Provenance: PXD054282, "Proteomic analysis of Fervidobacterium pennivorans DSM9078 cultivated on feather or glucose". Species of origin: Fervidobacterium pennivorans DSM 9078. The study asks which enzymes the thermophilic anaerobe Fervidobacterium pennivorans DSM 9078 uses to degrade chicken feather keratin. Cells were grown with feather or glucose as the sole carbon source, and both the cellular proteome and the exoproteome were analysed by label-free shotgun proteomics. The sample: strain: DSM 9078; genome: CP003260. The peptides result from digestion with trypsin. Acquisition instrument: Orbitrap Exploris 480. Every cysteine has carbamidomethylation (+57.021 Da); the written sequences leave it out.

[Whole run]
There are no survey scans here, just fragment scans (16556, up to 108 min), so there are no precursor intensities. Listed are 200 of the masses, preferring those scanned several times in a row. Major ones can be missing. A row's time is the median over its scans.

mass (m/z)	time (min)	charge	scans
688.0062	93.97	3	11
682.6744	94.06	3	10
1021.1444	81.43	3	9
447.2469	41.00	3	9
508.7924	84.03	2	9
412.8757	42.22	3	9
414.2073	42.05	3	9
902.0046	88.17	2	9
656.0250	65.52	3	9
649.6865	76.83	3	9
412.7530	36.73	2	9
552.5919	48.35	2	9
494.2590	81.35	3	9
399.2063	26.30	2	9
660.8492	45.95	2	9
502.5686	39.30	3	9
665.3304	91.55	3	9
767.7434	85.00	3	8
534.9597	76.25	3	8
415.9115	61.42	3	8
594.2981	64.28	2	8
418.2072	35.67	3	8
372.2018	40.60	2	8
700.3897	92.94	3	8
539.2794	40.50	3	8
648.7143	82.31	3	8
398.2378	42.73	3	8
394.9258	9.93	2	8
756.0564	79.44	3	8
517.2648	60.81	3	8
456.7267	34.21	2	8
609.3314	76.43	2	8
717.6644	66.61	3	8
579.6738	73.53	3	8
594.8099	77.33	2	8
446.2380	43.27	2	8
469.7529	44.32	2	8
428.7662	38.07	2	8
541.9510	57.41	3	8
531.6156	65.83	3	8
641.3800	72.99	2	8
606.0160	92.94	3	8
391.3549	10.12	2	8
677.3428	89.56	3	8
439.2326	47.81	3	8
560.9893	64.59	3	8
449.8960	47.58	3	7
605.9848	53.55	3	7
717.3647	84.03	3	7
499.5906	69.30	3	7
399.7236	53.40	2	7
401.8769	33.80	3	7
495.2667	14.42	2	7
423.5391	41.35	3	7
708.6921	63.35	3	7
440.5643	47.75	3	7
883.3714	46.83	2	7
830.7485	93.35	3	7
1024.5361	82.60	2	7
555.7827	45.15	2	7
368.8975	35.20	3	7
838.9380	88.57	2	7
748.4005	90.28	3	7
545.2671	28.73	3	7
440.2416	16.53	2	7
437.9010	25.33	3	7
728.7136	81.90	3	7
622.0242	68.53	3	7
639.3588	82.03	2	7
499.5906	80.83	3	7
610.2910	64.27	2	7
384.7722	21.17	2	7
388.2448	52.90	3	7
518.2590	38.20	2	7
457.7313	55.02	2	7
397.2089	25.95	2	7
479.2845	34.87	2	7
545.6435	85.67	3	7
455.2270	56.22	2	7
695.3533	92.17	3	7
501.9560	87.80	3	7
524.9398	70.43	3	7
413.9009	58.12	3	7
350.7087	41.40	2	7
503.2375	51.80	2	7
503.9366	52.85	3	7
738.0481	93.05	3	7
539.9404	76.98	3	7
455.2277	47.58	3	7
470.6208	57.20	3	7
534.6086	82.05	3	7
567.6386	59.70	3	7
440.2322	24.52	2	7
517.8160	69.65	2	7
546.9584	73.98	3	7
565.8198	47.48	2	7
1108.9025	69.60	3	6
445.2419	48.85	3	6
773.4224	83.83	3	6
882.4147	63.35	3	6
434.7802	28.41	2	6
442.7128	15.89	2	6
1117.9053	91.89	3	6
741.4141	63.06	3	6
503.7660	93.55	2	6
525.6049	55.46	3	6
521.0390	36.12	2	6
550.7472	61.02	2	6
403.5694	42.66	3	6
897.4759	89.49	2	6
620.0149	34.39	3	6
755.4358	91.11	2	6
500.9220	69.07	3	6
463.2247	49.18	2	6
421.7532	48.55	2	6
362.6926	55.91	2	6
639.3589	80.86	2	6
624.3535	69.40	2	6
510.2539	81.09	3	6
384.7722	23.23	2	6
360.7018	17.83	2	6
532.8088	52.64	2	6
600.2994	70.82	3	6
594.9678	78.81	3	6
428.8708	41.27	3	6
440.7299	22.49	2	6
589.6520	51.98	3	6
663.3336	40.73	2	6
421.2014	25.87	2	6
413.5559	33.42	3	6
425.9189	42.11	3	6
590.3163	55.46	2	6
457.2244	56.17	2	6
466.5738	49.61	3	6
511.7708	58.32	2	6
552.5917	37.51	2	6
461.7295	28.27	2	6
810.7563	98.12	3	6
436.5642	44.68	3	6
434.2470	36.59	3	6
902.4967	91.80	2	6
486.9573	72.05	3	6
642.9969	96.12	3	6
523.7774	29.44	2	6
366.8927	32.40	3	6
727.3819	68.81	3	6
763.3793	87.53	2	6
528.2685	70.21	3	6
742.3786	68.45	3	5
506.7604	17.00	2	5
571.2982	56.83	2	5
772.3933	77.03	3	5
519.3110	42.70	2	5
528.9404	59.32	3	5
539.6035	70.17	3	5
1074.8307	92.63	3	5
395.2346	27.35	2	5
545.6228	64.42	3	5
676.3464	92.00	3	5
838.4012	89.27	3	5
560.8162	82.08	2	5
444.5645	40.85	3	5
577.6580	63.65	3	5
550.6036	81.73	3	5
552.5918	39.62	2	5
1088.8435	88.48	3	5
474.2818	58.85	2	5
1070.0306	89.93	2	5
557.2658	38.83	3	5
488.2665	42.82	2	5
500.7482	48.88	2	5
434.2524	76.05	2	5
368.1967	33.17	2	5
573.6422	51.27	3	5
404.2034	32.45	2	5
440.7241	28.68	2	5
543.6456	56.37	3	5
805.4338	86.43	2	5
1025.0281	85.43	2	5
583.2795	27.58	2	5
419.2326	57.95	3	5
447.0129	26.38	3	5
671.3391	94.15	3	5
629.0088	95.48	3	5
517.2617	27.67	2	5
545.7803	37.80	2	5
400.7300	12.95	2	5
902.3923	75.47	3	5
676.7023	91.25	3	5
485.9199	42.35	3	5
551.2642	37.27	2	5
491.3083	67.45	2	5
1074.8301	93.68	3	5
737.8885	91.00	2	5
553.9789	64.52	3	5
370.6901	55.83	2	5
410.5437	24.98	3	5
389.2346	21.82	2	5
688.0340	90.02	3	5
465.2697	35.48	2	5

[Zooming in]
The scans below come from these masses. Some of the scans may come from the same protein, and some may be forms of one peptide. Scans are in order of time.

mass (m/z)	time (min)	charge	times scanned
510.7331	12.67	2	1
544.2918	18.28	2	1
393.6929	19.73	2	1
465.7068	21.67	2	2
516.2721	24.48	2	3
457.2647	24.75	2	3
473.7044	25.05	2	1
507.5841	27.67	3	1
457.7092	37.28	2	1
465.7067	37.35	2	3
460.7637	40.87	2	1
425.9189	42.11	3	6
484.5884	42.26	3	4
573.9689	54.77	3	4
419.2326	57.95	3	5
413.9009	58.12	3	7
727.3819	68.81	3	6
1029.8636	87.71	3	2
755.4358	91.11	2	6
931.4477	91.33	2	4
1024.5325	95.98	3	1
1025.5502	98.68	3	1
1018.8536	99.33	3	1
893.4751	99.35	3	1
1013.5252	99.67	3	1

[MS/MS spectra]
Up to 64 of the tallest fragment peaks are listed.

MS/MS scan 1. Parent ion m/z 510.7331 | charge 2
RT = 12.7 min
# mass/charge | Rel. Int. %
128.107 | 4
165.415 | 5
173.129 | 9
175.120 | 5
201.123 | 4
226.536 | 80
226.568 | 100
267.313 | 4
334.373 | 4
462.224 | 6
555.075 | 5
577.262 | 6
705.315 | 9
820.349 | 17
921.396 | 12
Interpretation: VTDQDSAER 0.99
From: Flagellin (Ferpe_1849, H9UEF6)
Peak identities:
a2 173.129
y1 175.120
b2 201.123
y5 577.262
y6 705.315
y7 820.349
y8 921.396

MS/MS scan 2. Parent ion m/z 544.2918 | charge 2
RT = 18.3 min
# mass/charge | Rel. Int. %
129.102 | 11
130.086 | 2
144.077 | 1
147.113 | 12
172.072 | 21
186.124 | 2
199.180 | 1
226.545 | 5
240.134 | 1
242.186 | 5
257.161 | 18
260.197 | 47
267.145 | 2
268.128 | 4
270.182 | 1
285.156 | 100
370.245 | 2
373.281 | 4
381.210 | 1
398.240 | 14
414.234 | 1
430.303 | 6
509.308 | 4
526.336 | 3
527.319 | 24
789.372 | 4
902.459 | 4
Interpretation: GKIEIDQER 0.90
From: NADH:ubiquinone oxidoreductase chain I-like protein (Ferpe_0348, H9UAE6)
Peak identities:
b2 186.124
y6 789.372
y7 902.459

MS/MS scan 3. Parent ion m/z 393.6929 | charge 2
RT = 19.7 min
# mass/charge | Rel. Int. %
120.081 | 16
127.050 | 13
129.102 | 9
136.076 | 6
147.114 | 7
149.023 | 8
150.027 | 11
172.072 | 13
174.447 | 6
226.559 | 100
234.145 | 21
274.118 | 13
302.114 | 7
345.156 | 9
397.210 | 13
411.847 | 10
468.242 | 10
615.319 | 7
Interpretation: GNFAYSK 0.99
From: Glycosyl hydrolase-like 10 domain-containing protein (Ferpe_1019, H9UC85)
Peak identities:
F immonium 120.081
y1-H2O 129.102
Y immonium 136.076
y1 147.114
b2 172.072
y2 234.145
b3-NH3 302.114
y3 397.210
y4 468.242
y5 615.319

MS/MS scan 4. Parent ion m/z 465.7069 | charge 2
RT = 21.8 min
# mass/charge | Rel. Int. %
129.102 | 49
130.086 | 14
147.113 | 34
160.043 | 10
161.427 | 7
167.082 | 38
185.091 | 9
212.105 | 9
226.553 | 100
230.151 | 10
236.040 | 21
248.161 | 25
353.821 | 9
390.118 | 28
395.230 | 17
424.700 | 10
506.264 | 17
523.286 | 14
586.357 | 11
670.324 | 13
Interpretation: EMM[+15.9949]QFTK 0.99
From: Flagellin (Ferpe_1849, H9UEF6)
Peak identities:
y1-H2O 129.102
y1-NH3 130.086
y1 147.113
y2-H2O 230.151
y2 248.161
b3-H2O 390.118
y3 395.230
y4-NH3 506.264
y4 523.286
y5 670.324

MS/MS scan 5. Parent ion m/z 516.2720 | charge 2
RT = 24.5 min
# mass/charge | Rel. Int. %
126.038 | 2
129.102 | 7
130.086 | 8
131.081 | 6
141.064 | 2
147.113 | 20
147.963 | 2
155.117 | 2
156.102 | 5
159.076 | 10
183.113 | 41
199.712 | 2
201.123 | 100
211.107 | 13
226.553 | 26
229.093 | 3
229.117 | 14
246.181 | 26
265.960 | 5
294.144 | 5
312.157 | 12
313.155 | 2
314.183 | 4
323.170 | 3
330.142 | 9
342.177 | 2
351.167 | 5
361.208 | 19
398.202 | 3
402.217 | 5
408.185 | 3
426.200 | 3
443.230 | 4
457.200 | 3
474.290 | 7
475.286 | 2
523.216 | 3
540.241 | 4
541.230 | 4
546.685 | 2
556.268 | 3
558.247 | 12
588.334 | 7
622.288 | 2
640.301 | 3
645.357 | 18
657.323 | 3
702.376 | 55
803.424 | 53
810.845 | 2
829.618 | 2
Interpretation: EVTGGNIDVK 0.99
From: Flagellin (Ferpe_1849, H9UEF6)
Peak identities:
y1-H2O 129.102
y1-NH3 130.086
int(TG-CO) 131.081
int(TG-H2O) 141.064
y1 147.113
int(TG) 159.076
a2 201.123
b2-H2O 211.107
int(GGN) 229.093
b2 229.117
y2 246.181
b3-H2O 312.157
int(TGGN) 330.142
int(GGNI) 342.177
y3 361.208
y8++ 402.217
b5-H2O 426.200
y9-NH3++ 443.230
y4 474.290
b6-H2O 540.241
b6-NH3 541.230
b6 558.247
y5 588.334
y6 645.357
y7 702.376
y8 803.424

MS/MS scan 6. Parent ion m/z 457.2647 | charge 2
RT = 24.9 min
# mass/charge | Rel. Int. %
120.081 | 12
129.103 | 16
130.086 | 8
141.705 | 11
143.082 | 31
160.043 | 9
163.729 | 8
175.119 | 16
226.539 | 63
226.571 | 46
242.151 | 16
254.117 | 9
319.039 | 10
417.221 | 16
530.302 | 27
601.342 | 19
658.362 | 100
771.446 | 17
Interpretation: AALGAIQNR 0.99
From: Flagellin (Ferpe_1849, H9UEF6)
Peak identities:
b2 143.082
y1 175.119
int(IQ) 242.151
y3 417.221
y4 530.302
y5 601.342
y6 658.362
y7 771.446

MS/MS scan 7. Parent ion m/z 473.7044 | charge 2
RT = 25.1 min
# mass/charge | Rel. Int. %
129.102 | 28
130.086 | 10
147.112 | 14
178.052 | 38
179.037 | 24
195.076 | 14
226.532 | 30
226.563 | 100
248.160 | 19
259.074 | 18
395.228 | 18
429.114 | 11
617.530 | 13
Against scan 4, the neutral mass is about 16.00 Da heavier. Recurring here: scan 4's y1, y2 and y3.
Interpretation: EM[+15.9949]M[+15.9949]QFTK 0.99
From: Flagellin (Ferpe_1849, H9UEF6)
Peak identities:
y1-H2O 129.102
y1-NH3 130.086
y1 147.112
y2 248.160
b2-H2O 259.074
y3 395.228

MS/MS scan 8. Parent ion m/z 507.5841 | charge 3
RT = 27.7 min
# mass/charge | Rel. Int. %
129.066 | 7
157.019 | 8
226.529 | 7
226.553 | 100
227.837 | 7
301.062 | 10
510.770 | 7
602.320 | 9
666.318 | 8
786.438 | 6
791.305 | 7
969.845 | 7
Interpretation: AGDDAAGLAISEKM[+15.9949]R 0.60
From: Flagellin (Ferpe_1849, H9UEF6), if the peptide is right
Peak identities:
b2 129.066
y9++ 510.770
y5 666.318

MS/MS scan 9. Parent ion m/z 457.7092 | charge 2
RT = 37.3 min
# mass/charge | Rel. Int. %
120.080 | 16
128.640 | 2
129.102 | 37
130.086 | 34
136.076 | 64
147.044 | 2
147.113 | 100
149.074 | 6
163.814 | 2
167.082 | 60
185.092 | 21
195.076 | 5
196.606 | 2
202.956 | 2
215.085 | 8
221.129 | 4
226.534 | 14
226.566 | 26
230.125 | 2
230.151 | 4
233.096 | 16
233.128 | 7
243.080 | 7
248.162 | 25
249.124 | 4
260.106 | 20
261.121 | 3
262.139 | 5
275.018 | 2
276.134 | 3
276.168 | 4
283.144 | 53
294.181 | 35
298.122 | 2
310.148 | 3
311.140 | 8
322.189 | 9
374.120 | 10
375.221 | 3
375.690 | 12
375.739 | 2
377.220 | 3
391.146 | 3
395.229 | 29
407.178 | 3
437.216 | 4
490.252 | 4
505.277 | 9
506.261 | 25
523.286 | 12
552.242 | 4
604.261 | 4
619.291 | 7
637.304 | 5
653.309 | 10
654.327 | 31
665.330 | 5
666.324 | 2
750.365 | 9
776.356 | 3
Compared with scan 4, the neutral mass is about 16.00 Da lighter. Recurring here: scan 4's y1, y2, y3 and y4. Shifted by that mass: scan 4's y5 to 654.327.
Interpretation: EMMQFTK 0.99
From: Flagellin (Ferpe_1849, H9UEF6)
Peak identities:
F immonium 120.080
y1-H2O 129.102
y1-NH3 130.086
y1 147.113
int(FT-CO) 221.129
y2-H2O 230.151
a2 233.096
b2-H2O 243.080
y2 248.162
int(FT) 249.124
int(MQ) 260.106
int(QF) 276.134
b3-H2O 374.120
y3-H2O 377.220
int(MMQ) 391.146
y3 395.229
y4-H2O 505.277
y4-NH3 506.261
y4 523.286
y5-NH3 637.304
y5 654.327

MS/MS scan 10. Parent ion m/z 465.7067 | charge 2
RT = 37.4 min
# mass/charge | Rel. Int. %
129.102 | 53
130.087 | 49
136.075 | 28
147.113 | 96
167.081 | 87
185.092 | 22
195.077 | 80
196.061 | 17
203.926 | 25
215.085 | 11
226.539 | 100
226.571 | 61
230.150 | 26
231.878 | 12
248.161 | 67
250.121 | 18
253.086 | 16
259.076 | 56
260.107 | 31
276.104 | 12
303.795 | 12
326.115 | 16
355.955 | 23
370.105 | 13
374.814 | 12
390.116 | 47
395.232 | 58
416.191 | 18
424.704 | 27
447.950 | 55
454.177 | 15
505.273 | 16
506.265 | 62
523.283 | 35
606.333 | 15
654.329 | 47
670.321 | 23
The same precursor as scan 4, but 16 min later. A modification may sit on another residue here, which would move the fragments between the two sites. Recurring here: scan 4's y1, y2, y3 and y4.
Interpretation: EM[+15.9949]MQFTK 0.95
From: Flagellin (Ferpe_1849, H9UEF6)
Peak identities:
y1-H2O 129.102
y1-NH3 130.087
y1 147.113
y2-H2O 230.150
y2 248.161
b2-H2O 259.076
int(MQ) 260.107
b3-H2O 390.116
y3 395.232
y4-H2O 505.273
y4-NH3 506.265
y4 523.283
y5 654.329

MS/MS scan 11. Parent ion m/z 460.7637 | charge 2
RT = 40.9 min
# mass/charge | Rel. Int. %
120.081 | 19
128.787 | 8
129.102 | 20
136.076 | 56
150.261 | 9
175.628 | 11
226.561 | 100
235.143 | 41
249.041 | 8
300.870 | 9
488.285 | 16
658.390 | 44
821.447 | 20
Interpretation: VYGILNGGK 0.90
From: Uncharacterized protein (Ferpe_1999, H9UEV4)
Peak identities:
y1-H2O 129.102
Y immonium 136.076
a2 235.143
y5 488.285
y7 658.390
y8 821.447

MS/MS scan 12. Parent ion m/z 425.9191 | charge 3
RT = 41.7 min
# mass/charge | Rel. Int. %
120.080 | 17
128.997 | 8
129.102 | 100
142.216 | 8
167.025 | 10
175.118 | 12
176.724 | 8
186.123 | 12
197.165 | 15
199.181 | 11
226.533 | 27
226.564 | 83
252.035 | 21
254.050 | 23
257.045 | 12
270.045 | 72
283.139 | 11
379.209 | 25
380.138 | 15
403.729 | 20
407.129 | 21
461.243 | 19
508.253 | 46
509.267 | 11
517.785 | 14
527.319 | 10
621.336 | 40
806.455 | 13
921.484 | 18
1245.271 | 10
Interpretation: KLLDGKLEGFR 0.99
From: Flagellin (Ferpe_1849, H9UEF6)
Peak identities:
F immonium 120.080
y1 175.118
y3 379.209
y7++ 403.729
y8++ 461.243
y4 508.253
y9-NH3++ 509.267
y9++ 517.785
b5 527.319
y5 621.336
y7 806.455
y8 921.484

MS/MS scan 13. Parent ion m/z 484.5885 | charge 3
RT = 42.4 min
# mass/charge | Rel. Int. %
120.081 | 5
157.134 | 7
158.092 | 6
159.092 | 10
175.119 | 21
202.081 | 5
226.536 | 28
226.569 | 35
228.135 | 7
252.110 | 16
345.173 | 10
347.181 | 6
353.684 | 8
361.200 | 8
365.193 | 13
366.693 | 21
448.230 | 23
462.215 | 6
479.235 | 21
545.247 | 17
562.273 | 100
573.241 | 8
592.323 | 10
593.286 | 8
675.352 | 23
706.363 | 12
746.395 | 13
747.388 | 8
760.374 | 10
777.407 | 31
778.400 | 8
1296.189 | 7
Interpretation: INHNINALNSWR 0.99
From: Flagellin (Ferpe_1849, H9UEF6)
Peak identities:
y1-NH3 158.092
W immonium 159.092
y1 175.119
int(NS) 202.081
b2 228.135
int(NH) 252.110
b6-NH3++ 345.173
b3-H2O 347.181
b6++ 353.684
y2 361.200
b3 365.193
y3 448.230
b4-NH3 462.215
b4 479.235
y4-NH3 545.247
y4 562.273
b5 592.323
y5 675.352
b6 706.363
y6 746.395
b7-NH3 760.374
b7 777.407

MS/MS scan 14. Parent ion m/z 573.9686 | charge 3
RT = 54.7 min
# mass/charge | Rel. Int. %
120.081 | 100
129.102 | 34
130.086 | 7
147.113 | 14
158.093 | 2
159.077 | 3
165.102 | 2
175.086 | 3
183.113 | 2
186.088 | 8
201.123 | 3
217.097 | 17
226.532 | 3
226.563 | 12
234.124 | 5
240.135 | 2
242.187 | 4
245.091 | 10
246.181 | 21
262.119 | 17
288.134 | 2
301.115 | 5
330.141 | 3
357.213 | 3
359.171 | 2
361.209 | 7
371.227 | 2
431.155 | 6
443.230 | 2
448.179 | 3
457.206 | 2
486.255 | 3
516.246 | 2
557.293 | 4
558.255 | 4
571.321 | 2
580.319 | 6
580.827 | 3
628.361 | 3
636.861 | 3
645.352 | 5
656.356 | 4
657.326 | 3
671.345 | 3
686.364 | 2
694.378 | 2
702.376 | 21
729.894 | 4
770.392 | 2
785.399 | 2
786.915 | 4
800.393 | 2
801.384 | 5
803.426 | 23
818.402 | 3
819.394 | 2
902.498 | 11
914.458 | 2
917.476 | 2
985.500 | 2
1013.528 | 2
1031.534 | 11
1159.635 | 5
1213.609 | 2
Against scan 5, the neutral mass is about 688.35 Da heavier. The peaks in common include that scan's y1, y2, y3, y6, y7 and y8. Moved by the same mass: that scan's b2 to 917.476 (b8 here).
Interpretation: FNADIKEVTGGNIDVK 0.99
From: Flagellin (Ferpe_1849, H9UEF6)
Peak identities:
F immonium 120.081
y1-H2O 129.102
y1-NH3 130.086
y1 147.113
int(NA-CO) 158.093
int(TG) 159.077
int(VT-H2O) 183.113
int(NA) 186.088
int(VT) 201.123
a2 234.124
int(IK) 242.187
b2-NH3 245.091
y2 246.181
b2 262.119
int(NAD) 301.115
int(TGGN) 330.141
int(DIK) 357.213
y3 361.209
int(IKE) 371.227
b4-NH3 431.155
b4 448.179
int(DIKE) 486.255
y11-H2O++ 571.321
y11++ 580.319
y12++ 636.861
y6 645.352
b6-H2O 671.345
y13++ 694.378
y7 702.376
y14++ 729.894
y15++ 786.915
b7-H2O 800.393
b7-NH3 801.384
y8 803.426
b7 818.402
y9 902.498
b8 917.476
y10-H2O 1013.528
y10 1031.534
y11 1159.635

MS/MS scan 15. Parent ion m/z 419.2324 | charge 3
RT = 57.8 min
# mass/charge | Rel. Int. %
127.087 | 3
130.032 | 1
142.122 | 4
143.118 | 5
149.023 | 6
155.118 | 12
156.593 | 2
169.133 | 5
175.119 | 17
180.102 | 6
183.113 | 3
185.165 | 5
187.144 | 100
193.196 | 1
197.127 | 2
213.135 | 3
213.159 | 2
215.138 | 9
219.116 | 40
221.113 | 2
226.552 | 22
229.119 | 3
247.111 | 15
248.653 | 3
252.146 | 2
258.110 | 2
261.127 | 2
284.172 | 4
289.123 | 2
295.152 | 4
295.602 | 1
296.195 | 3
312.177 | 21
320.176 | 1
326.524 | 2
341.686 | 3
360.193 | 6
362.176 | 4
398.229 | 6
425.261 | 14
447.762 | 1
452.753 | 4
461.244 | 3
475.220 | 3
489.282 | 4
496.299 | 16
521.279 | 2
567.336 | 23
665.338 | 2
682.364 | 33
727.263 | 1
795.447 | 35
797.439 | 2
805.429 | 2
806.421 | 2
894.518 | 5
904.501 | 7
Interpretation: TIM[+15.9949]VLDAAIHR 0.99
From: Flagellin (Ferpe_1849, H9UEF6)
Peak identities:
y2++ 156.593
y1 175.119
int(VL-CO) 185.165
a2 187.144
b2-H2O 197.127
y3++ 213.135
int(VL) 213.159
b2 215.138
int(M[+15.9949]V-CO) 219.116
int(LD) 229.119
int(M[+15.9949]V) 247.111
y4++ 248.653
int(DAA) 258.110
int(IM[+15.9949]) 261.127
y5++ 284.172
y2-NH3 295.152
y2 312.177
y6++ 341.686
int(IM[+15.9949]V) 360.193
b3 362.176
y7++ 398.229
y3 425.261
y8++ 447.762
b4 461.244
int(M[+15.9949]VLD) 475.220
y9-CH4SO++ 489.282
y4 496.299
y9++ 521.279
y5 567.336
y6-NH3 665.338
y6 682.364
y7 795.447
y8 894.518

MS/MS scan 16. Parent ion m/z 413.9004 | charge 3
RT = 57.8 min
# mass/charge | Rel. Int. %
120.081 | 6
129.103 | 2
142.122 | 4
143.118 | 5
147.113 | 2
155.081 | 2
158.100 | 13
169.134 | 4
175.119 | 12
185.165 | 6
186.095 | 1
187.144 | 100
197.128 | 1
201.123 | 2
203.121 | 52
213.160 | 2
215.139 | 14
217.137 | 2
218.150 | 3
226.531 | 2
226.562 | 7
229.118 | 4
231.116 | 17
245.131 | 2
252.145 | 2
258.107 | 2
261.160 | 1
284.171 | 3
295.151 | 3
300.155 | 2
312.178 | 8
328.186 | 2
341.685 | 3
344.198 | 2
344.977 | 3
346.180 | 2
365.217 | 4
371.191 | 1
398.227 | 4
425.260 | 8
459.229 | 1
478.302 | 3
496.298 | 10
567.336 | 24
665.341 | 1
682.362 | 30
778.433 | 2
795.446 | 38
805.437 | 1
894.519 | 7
Compared with scan 15, the neutral mass is about 16.00 Da lighter. Shared peaks include that scan's y4, y5, y5++, y6, y6++, y7, y7++ and y8. Moved by the same mass: that scan's b3 to 346.180.
Interpretation: TIMVLDAAIHR 0.99
From: Flagellin (Ferpe_1849, H9UEF6)
Peak identities:
y1 175.119
int(VL-CO) 185.165
a2 187.144
b2-H2O 197.128
int(LD-CO) 201.123
int(MV-CO) 203.121
int(VL) 213.160
b2 215.139
int(IM-CO) 217.137
int(LD) 229.118
int(MV) 231.116
int(IM) 245.131
int(DAA) 258.107
y5++ 284.171
y2-NH3 295.151
int(LDA) 300.155
y2 312.178
int(VLD) 328.186
y6++ 341.685
int(IMV) 344.198
b3 346.180
int(LDAA) 371.191
y7++ 398.227
y3 425.260
int(MVLD) 459.229
y4 496.298
y5 567.336
y6-NH3 665.341
y6 682.362
y7 795.446
y8 894.519

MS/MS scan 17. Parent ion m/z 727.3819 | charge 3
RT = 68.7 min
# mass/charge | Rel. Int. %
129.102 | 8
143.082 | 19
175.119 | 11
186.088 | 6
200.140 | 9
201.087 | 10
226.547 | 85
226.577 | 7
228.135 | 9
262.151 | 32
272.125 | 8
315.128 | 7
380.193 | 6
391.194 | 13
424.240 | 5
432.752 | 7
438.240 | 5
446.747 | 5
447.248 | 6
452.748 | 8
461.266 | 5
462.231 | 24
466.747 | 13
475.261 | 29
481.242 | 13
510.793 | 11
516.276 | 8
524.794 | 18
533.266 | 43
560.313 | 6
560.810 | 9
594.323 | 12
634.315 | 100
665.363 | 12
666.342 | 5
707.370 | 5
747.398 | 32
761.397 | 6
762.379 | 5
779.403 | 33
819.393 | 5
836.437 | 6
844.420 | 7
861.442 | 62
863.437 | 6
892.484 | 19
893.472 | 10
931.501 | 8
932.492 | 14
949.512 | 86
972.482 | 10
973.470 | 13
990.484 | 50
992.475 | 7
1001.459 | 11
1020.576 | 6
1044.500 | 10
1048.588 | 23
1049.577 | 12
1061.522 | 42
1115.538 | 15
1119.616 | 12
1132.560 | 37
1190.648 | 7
Interpretation: LEHTIANLGVAAENLTAAESR 0.99
From: Flagellin (Ferpe_1849, H9UEF6)
Peak identities:
int(AA) 143.082
y1 175.119
int(AN) 186.088
int(NL-CO) 200.140
int(AE) 201.087
int(NL) 228.135
y2 262.151
int(AAE) 272.125
int(AEN) 315.128
b3 380.193
y3 391.194
b8-NH3++ 438.240
b8++ 446.747
y4 462.231
b9-NH3++ 466.747
b9++ 475.261
b4 481.242
b10-NH3++ 516.276
b10++ 524.794
y5 533.266
b11++ 560.313
b5 594.323
y6 634.315
b6 665.363
y7 747.398
b7-H2O 761.397
b7-NH3 762.379
b7 779.403
y8-NH3 844.420
y8 861.442
b8 892.484
b9-H2O 931.501
b9-NH3 932.492
b9 949.512
y9-H2O 972.482
y9 990.484
y10-NH3 1044.500
b10 1048.588
y10 1061.522
y11-NH3 1115.538
b11 1119.616
y11 1132.560
b12 1190.648

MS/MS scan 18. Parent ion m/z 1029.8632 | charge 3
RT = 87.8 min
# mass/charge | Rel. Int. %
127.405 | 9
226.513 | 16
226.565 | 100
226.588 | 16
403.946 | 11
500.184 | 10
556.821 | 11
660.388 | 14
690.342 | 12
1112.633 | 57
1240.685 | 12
Interpretation: QQILLQSSM[+15.9949]SM[+15.9949]LAQANAQPQQVLQLMR 0.60
From: Flagellin (Ferpe_1849, H9UEF6), if the peptide is right
Peak identities:
y9++ 556.821
y5 660.388
y9 1112.633
y10 1240.685

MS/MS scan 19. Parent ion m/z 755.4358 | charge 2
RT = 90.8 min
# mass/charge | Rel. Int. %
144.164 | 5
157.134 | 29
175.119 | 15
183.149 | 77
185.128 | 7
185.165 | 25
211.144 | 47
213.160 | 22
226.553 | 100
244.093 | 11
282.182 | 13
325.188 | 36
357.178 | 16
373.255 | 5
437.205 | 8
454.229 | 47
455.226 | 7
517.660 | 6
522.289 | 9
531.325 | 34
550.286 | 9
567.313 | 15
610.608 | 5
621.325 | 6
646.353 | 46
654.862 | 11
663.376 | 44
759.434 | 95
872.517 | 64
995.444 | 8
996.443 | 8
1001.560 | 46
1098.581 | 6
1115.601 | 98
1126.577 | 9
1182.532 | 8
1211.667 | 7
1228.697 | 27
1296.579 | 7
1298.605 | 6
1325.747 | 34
Interpretation: ALPLNEIIDSAVVR 0.99
From: Flagellin (Ferpe_1849, H9UEF6)
Peak identities:
a2 157.134
y1 175.119
int(LP-CO) 183.149
b2 185.128
int(LP) 211.144
int(NE) 244.093
b3 282.182
int(PLN) 325.188
int(LNE) 357.178
y3 373.255
int(PLNE) 454.229
y5 531.325
int(PLNEI) 567.313
b6-NH3 621.325
y6 646.353
y12-NH3++ 654.862
y12++ 663.376
y7 759.434
y8 872.517
y9 1001.560
y10-NH3 1098.581
y10 1115.601
y11-NH3 1211.667
y11 1228.697
y12 1325.747

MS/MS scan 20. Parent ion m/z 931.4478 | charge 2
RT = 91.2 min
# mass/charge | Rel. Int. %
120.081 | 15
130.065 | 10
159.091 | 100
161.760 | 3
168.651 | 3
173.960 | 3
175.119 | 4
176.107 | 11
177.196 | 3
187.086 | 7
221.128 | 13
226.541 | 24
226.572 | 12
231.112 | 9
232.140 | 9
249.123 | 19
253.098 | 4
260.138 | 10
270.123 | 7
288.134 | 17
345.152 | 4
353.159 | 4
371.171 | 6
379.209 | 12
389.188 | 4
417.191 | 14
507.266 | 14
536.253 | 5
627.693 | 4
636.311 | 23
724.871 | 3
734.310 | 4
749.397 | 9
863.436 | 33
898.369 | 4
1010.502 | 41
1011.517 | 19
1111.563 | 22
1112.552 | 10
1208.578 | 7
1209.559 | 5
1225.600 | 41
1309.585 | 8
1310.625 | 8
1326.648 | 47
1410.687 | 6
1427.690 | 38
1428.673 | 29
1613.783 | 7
Interpretation: FTWTTNTFNIEQFGR 0.99
From: Flagellin (Ferpe_1849, H9UEF6)
Peak identities:
F immonium 120.081
W immonium 159.091
y1 175.119
a2 221.128
b2-H2O 231.112
y2 232.140
b2 249.123
int(TW-CO) 260.138
int(TW-H2O) 270.123
int(TW) 288.134
y3 379.209
b3-H2O 417.191
y4 507.266
b4 536.253
y5 636.311
b6-NH3 734.310
y6 749.397
y7 863.436
y8 1010.502
y9 1111.563
b10-H2O 1208.578
b10-NH3 1209.559
y10 1225.600
y11 1326.648
y12-NH3 1410.687
y12 1427.690
y13 1613.783

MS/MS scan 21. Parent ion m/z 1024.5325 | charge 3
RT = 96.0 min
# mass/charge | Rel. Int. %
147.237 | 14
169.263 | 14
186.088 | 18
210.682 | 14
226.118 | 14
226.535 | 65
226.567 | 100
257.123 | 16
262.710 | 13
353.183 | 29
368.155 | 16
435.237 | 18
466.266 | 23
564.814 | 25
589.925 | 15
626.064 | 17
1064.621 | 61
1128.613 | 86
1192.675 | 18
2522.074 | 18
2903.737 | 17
Interpretation: QQILLQSSMSMLAQANAQPQQVLQLM[+15.9949]R 0.60
From: Flagellin (Ferpe_1849, H9UEF6), if the peptide is right
Peak identities:
b2 257.123
b3-NH3 353.183
y3 435.237
b4-NH3 466.266
y9++ 564.814
y9-CH4SO 1064.621
y9 1128.613
y10-CH4SO 1192.675

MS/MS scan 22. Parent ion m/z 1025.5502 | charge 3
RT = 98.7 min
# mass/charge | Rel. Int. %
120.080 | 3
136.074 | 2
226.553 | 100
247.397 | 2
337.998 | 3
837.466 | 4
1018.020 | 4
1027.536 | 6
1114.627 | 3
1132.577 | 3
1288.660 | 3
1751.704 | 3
Interpretation: AALGAIQNRLEHTIANLGVAAENLTAAESR 0.60
From: Flagellin (Ferpe_1849, H9UEF6), if the peptide is right
Peak identities:
b16++ 837.466
y11 1132.577
y13 1288.660

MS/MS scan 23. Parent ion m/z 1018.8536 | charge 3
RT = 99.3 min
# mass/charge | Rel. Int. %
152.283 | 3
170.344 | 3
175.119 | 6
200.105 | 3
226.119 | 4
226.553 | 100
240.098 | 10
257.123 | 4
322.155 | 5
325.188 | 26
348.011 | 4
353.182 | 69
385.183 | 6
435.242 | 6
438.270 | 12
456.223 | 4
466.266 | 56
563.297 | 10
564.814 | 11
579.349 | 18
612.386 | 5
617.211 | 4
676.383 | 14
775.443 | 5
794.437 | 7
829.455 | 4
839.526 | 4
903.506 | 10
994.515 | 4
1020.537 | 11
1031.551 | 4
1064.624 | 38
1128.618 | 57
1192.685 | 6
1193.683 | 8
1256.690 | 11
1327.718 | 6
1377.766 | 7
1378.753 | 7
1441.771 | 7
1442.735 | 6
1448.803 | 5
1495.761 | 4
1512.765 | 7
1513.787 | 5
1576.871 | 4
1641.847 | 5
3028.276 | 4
Interpretation: [-17.0265]-QQILLQSSMSMLAQANAQPQQVLQLM[+15.9949]R 0.99
From: Flagellin (Ferpe_1849, H9UEF6)
Peak identities:
y1 175.119
int(AQ) 200.105
int(QP) 226.119
b2 240.098
int(QQ) 257.123
y2 322.155
a3 325.188
b3 353.182
int(AQAN) 385.183
y3 435.242
a4 438.270
b4 466.266
y4 563.297
y9++ 564.814
b5 579.349
y5-CH4SO 612.386
y5 676.383
y6 775.443
b7 794.437
y7 903.506
b9-H2O 994.515
y9-CH4SO 1064.624
y9 1128.618
y10-CH4SO 1192.685
y10-CH4SO iso1 1193.683
y10 1256.690
y11 1327.718
y12-CH4SO 1377.766
y12 1441.771
y13-CH4SO 1448.803
y13-NH3 1495.761

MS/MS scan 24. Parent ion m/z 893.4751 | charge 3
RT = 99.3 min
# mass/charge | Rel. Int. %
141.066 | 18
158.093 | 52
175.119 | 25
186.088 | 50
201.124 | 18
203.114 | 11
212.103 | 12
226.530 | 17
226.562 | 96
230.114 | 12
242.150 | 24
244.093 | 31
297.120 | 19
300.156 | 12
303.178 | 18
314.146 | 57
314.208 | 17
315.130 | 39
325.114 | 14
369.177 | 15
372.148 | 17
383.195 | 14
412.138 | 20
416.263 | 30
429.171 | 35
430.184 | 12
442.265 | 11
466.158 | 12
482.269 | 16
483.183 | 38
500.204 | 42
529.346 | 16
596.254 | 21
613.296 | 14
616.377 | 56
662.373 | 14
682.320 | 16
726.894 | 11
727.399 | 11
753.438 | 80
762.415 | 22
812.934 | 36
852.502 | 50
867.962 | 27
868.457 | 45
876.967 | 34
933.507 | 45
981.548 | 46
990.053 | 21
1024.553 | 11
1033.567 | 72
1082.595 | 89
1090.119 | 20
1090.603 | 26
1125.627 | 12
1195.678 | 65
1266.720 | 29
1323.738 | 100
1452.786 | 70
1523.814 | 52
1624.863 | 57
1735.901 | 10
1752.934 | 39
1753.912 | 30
Interpretation: NAQDAISLIQTAEGALTEVHSILQR 0.99
From: Flagellin (Ferpe_1849, H9UEF6)
Peak identities:
a2 158.093
y1 175.119
b2 186.088
int(IS) 201.124
int(QT-H2O) 212.103
int(QT) 230.114
int(IQ) 242.150
int(QD) 244.093
b3-NH3 297.120
int(DAI) 300.156
y2 303.178
b3 314.146
int(ISL) 314.208
int(AQD) 315.130
y3 416.263
b4 429.171
int(SLIQ) 442.265
y8-H2O++ 482.269
b5-NH3 483.183
y4 529.346
b6 613.296
y5 616.377
y12++ 662.373
b7-H2O 682.320
y13++ 726.894
y13++ iso1 727.399
y6 753.438
y14++ 762.415
y15++ 812.934
y7 852.502
y16-H2O++ 867.962
y16-NH3++ 868.457
y16++ 876.967
y17++ 933.507
y8 981.548
y18++ 990.053
y19-H2O++ 1024.553
y19++ 1033.567
y9 1082.595
y20++ 1090.119
y21++ 1125.627
y10 1195.678
y11 1266.720
y12 1323.738
y13 1452.786
y14 1523.814
y15 1624.863
y16-NH3 1735.901
y16 1752.934

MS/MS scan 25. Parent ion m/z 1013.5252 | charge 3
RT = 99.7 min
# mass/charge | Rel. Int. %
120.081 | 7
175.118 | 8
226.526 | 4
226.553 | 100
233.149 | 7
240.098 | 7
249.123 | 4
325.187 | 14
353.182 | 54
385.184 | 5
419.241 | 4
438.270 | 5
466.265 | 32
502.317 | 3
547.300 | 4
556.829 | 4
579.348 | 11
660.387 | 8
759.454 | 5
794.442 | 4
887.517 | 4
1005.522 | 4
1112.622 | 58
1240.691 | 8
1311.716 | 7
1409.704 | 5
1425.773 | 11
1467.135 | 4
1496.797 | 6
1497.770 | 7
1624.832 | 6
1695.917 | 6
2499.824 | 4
Relative to scan 23, the neutral mass is about 15.99 Da lighter. The peaks in common include scan 23's b2, b3, b4, b5, b7 and y1. Shifted by that mass: that scan's y4 to 547.300, y5 to 660.387, y6 to 759.454, y7 to 887.517, y9 to 1112.622.
Interpretation: [-17.0265]-QQILLQSSMSMLAQANAQPQQVLQLMR 0.99
From: Flagellin (Ferpe_1849, H9UEF6)
Peak identities:
y1 175.118
b2 240.098
a3 325.187
b3 353.182
int(AQAN) 385.184
y3 419.241
a4 438.270
b4 466.265
y4 547.300
b5 579.348
y5 660.387
y6 759.454
b7 794.442
y7 887.517
y18-NH3++ 1005.522
y9 1112.622
y10 1240.691
y11 1311.716
y12 1425.773
y13 1496.797
y14 1624.832
y15 1695.917

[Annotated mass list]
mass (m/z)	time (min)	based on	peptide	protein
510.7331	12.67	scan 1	VTDQDSAER	Flagellin (H9UEF6)
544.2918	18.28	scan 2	GKIEIDQER	NADH:ubiquinone oxidoreductase chain I-like protein (H9UAE6)
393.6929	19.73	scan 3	GNFAYSK	Glycosyl hydrolase-like 10 domain-containing protein (H9UC85)
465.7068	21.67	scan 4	EMM[+15.9949]QFTK	Flagellin (H9UEF6)
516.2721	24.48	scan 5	EVTGGNIDVK	Flagellin (H9UEF6)
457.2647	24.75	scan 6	AALGAIQNR	Flagellin (H9UEF6)
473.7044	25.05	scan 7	EM[+15.9949]M[+15.9949]QFTK	Flagellin (H9UEF6)
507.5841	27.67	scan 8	AGDDAAGLAISEKM[+15.9949]R (uncertain)	Flagellin (H9UEF6), if the peptide is right
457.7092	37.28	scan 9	EMMQFTK	Flagellin (H9UEF6)
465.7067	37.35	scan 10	EM[+15.9949]MQFTK	Flagellin (H9UEF6)
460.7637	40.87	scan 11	VYGILNGGK	Uncharacterized protein (H9UEV4)
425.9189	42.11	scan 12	KLLDGKLEGFR	Flagellin (H9UEF6)
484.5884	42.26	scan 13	INHNINALNSWR	Flagellin (H9UEF6)
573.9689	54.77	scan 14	FNADIKEVTGGNIDVK	Flagellin (H9UEF6)
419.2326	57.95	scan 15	TIM[+15.9949]VLDAAIHR	Flagellin (H9UEF6)
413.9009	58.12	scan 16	TIMVLDAAIHR	Flagellin (H9UEF6)
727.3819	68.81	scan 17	LEHTIANLGVAAENLTAAESR	Flagellin (H9UEF6)
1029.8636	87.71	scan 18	QQILLQSSM[+15.9949]SM[+15.9949]LAQANAQPQQVLQLMR (uncertain)	Flagellin (H9UEF6), if the peptide is right
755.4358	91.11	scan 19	ALPLNEIIDSAVVR	Flagellin (H9UEF6)
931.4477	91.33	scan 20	FTWTTNTFNIEQFGR	Flagellin (H9UEF6)
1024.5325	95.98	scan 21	QQILLQSSMSMLAQANAQPQQVLQLM[+15.9949]R (uncertain)	Flagellin (H9UEF6), if the peptide is right
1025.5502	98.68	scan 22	AALGAIQNRLEHTIANLGVAAENLTAAESR (uncertain)	Flagellin (H9UEF6), if the peptide is right
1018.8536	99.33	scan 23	[-17.0265]-QQILLQSSMSMLAQANAQPQQVLQLM[+15.9949]R	Flagellin (H9UEF6)
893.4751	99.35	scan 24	NAQDAISLIQTAEGALTEVHSILQR	Flagellin (H9UEF6)
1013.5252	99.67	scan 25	[-17.0265]-QQILLQSSMSMLAQANAQPQQVLQLMR	Flagellin (H9UEF6)

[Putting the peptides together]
- Scans 1, 4, 5, 6, 7, 9, 10, 12, 13, 14, 15, 16, 17, 19, 20, 23, 24 and 25: 13 peptides of Flagellin (Ferpe_1849, H9UEF6). These scans cover residues 3-14, 65-89, 134-160, 220-248, 292-311, 317-346 and 355-388 of its 388 residues. Scans 8, 18, 21 and 22 may belong here too.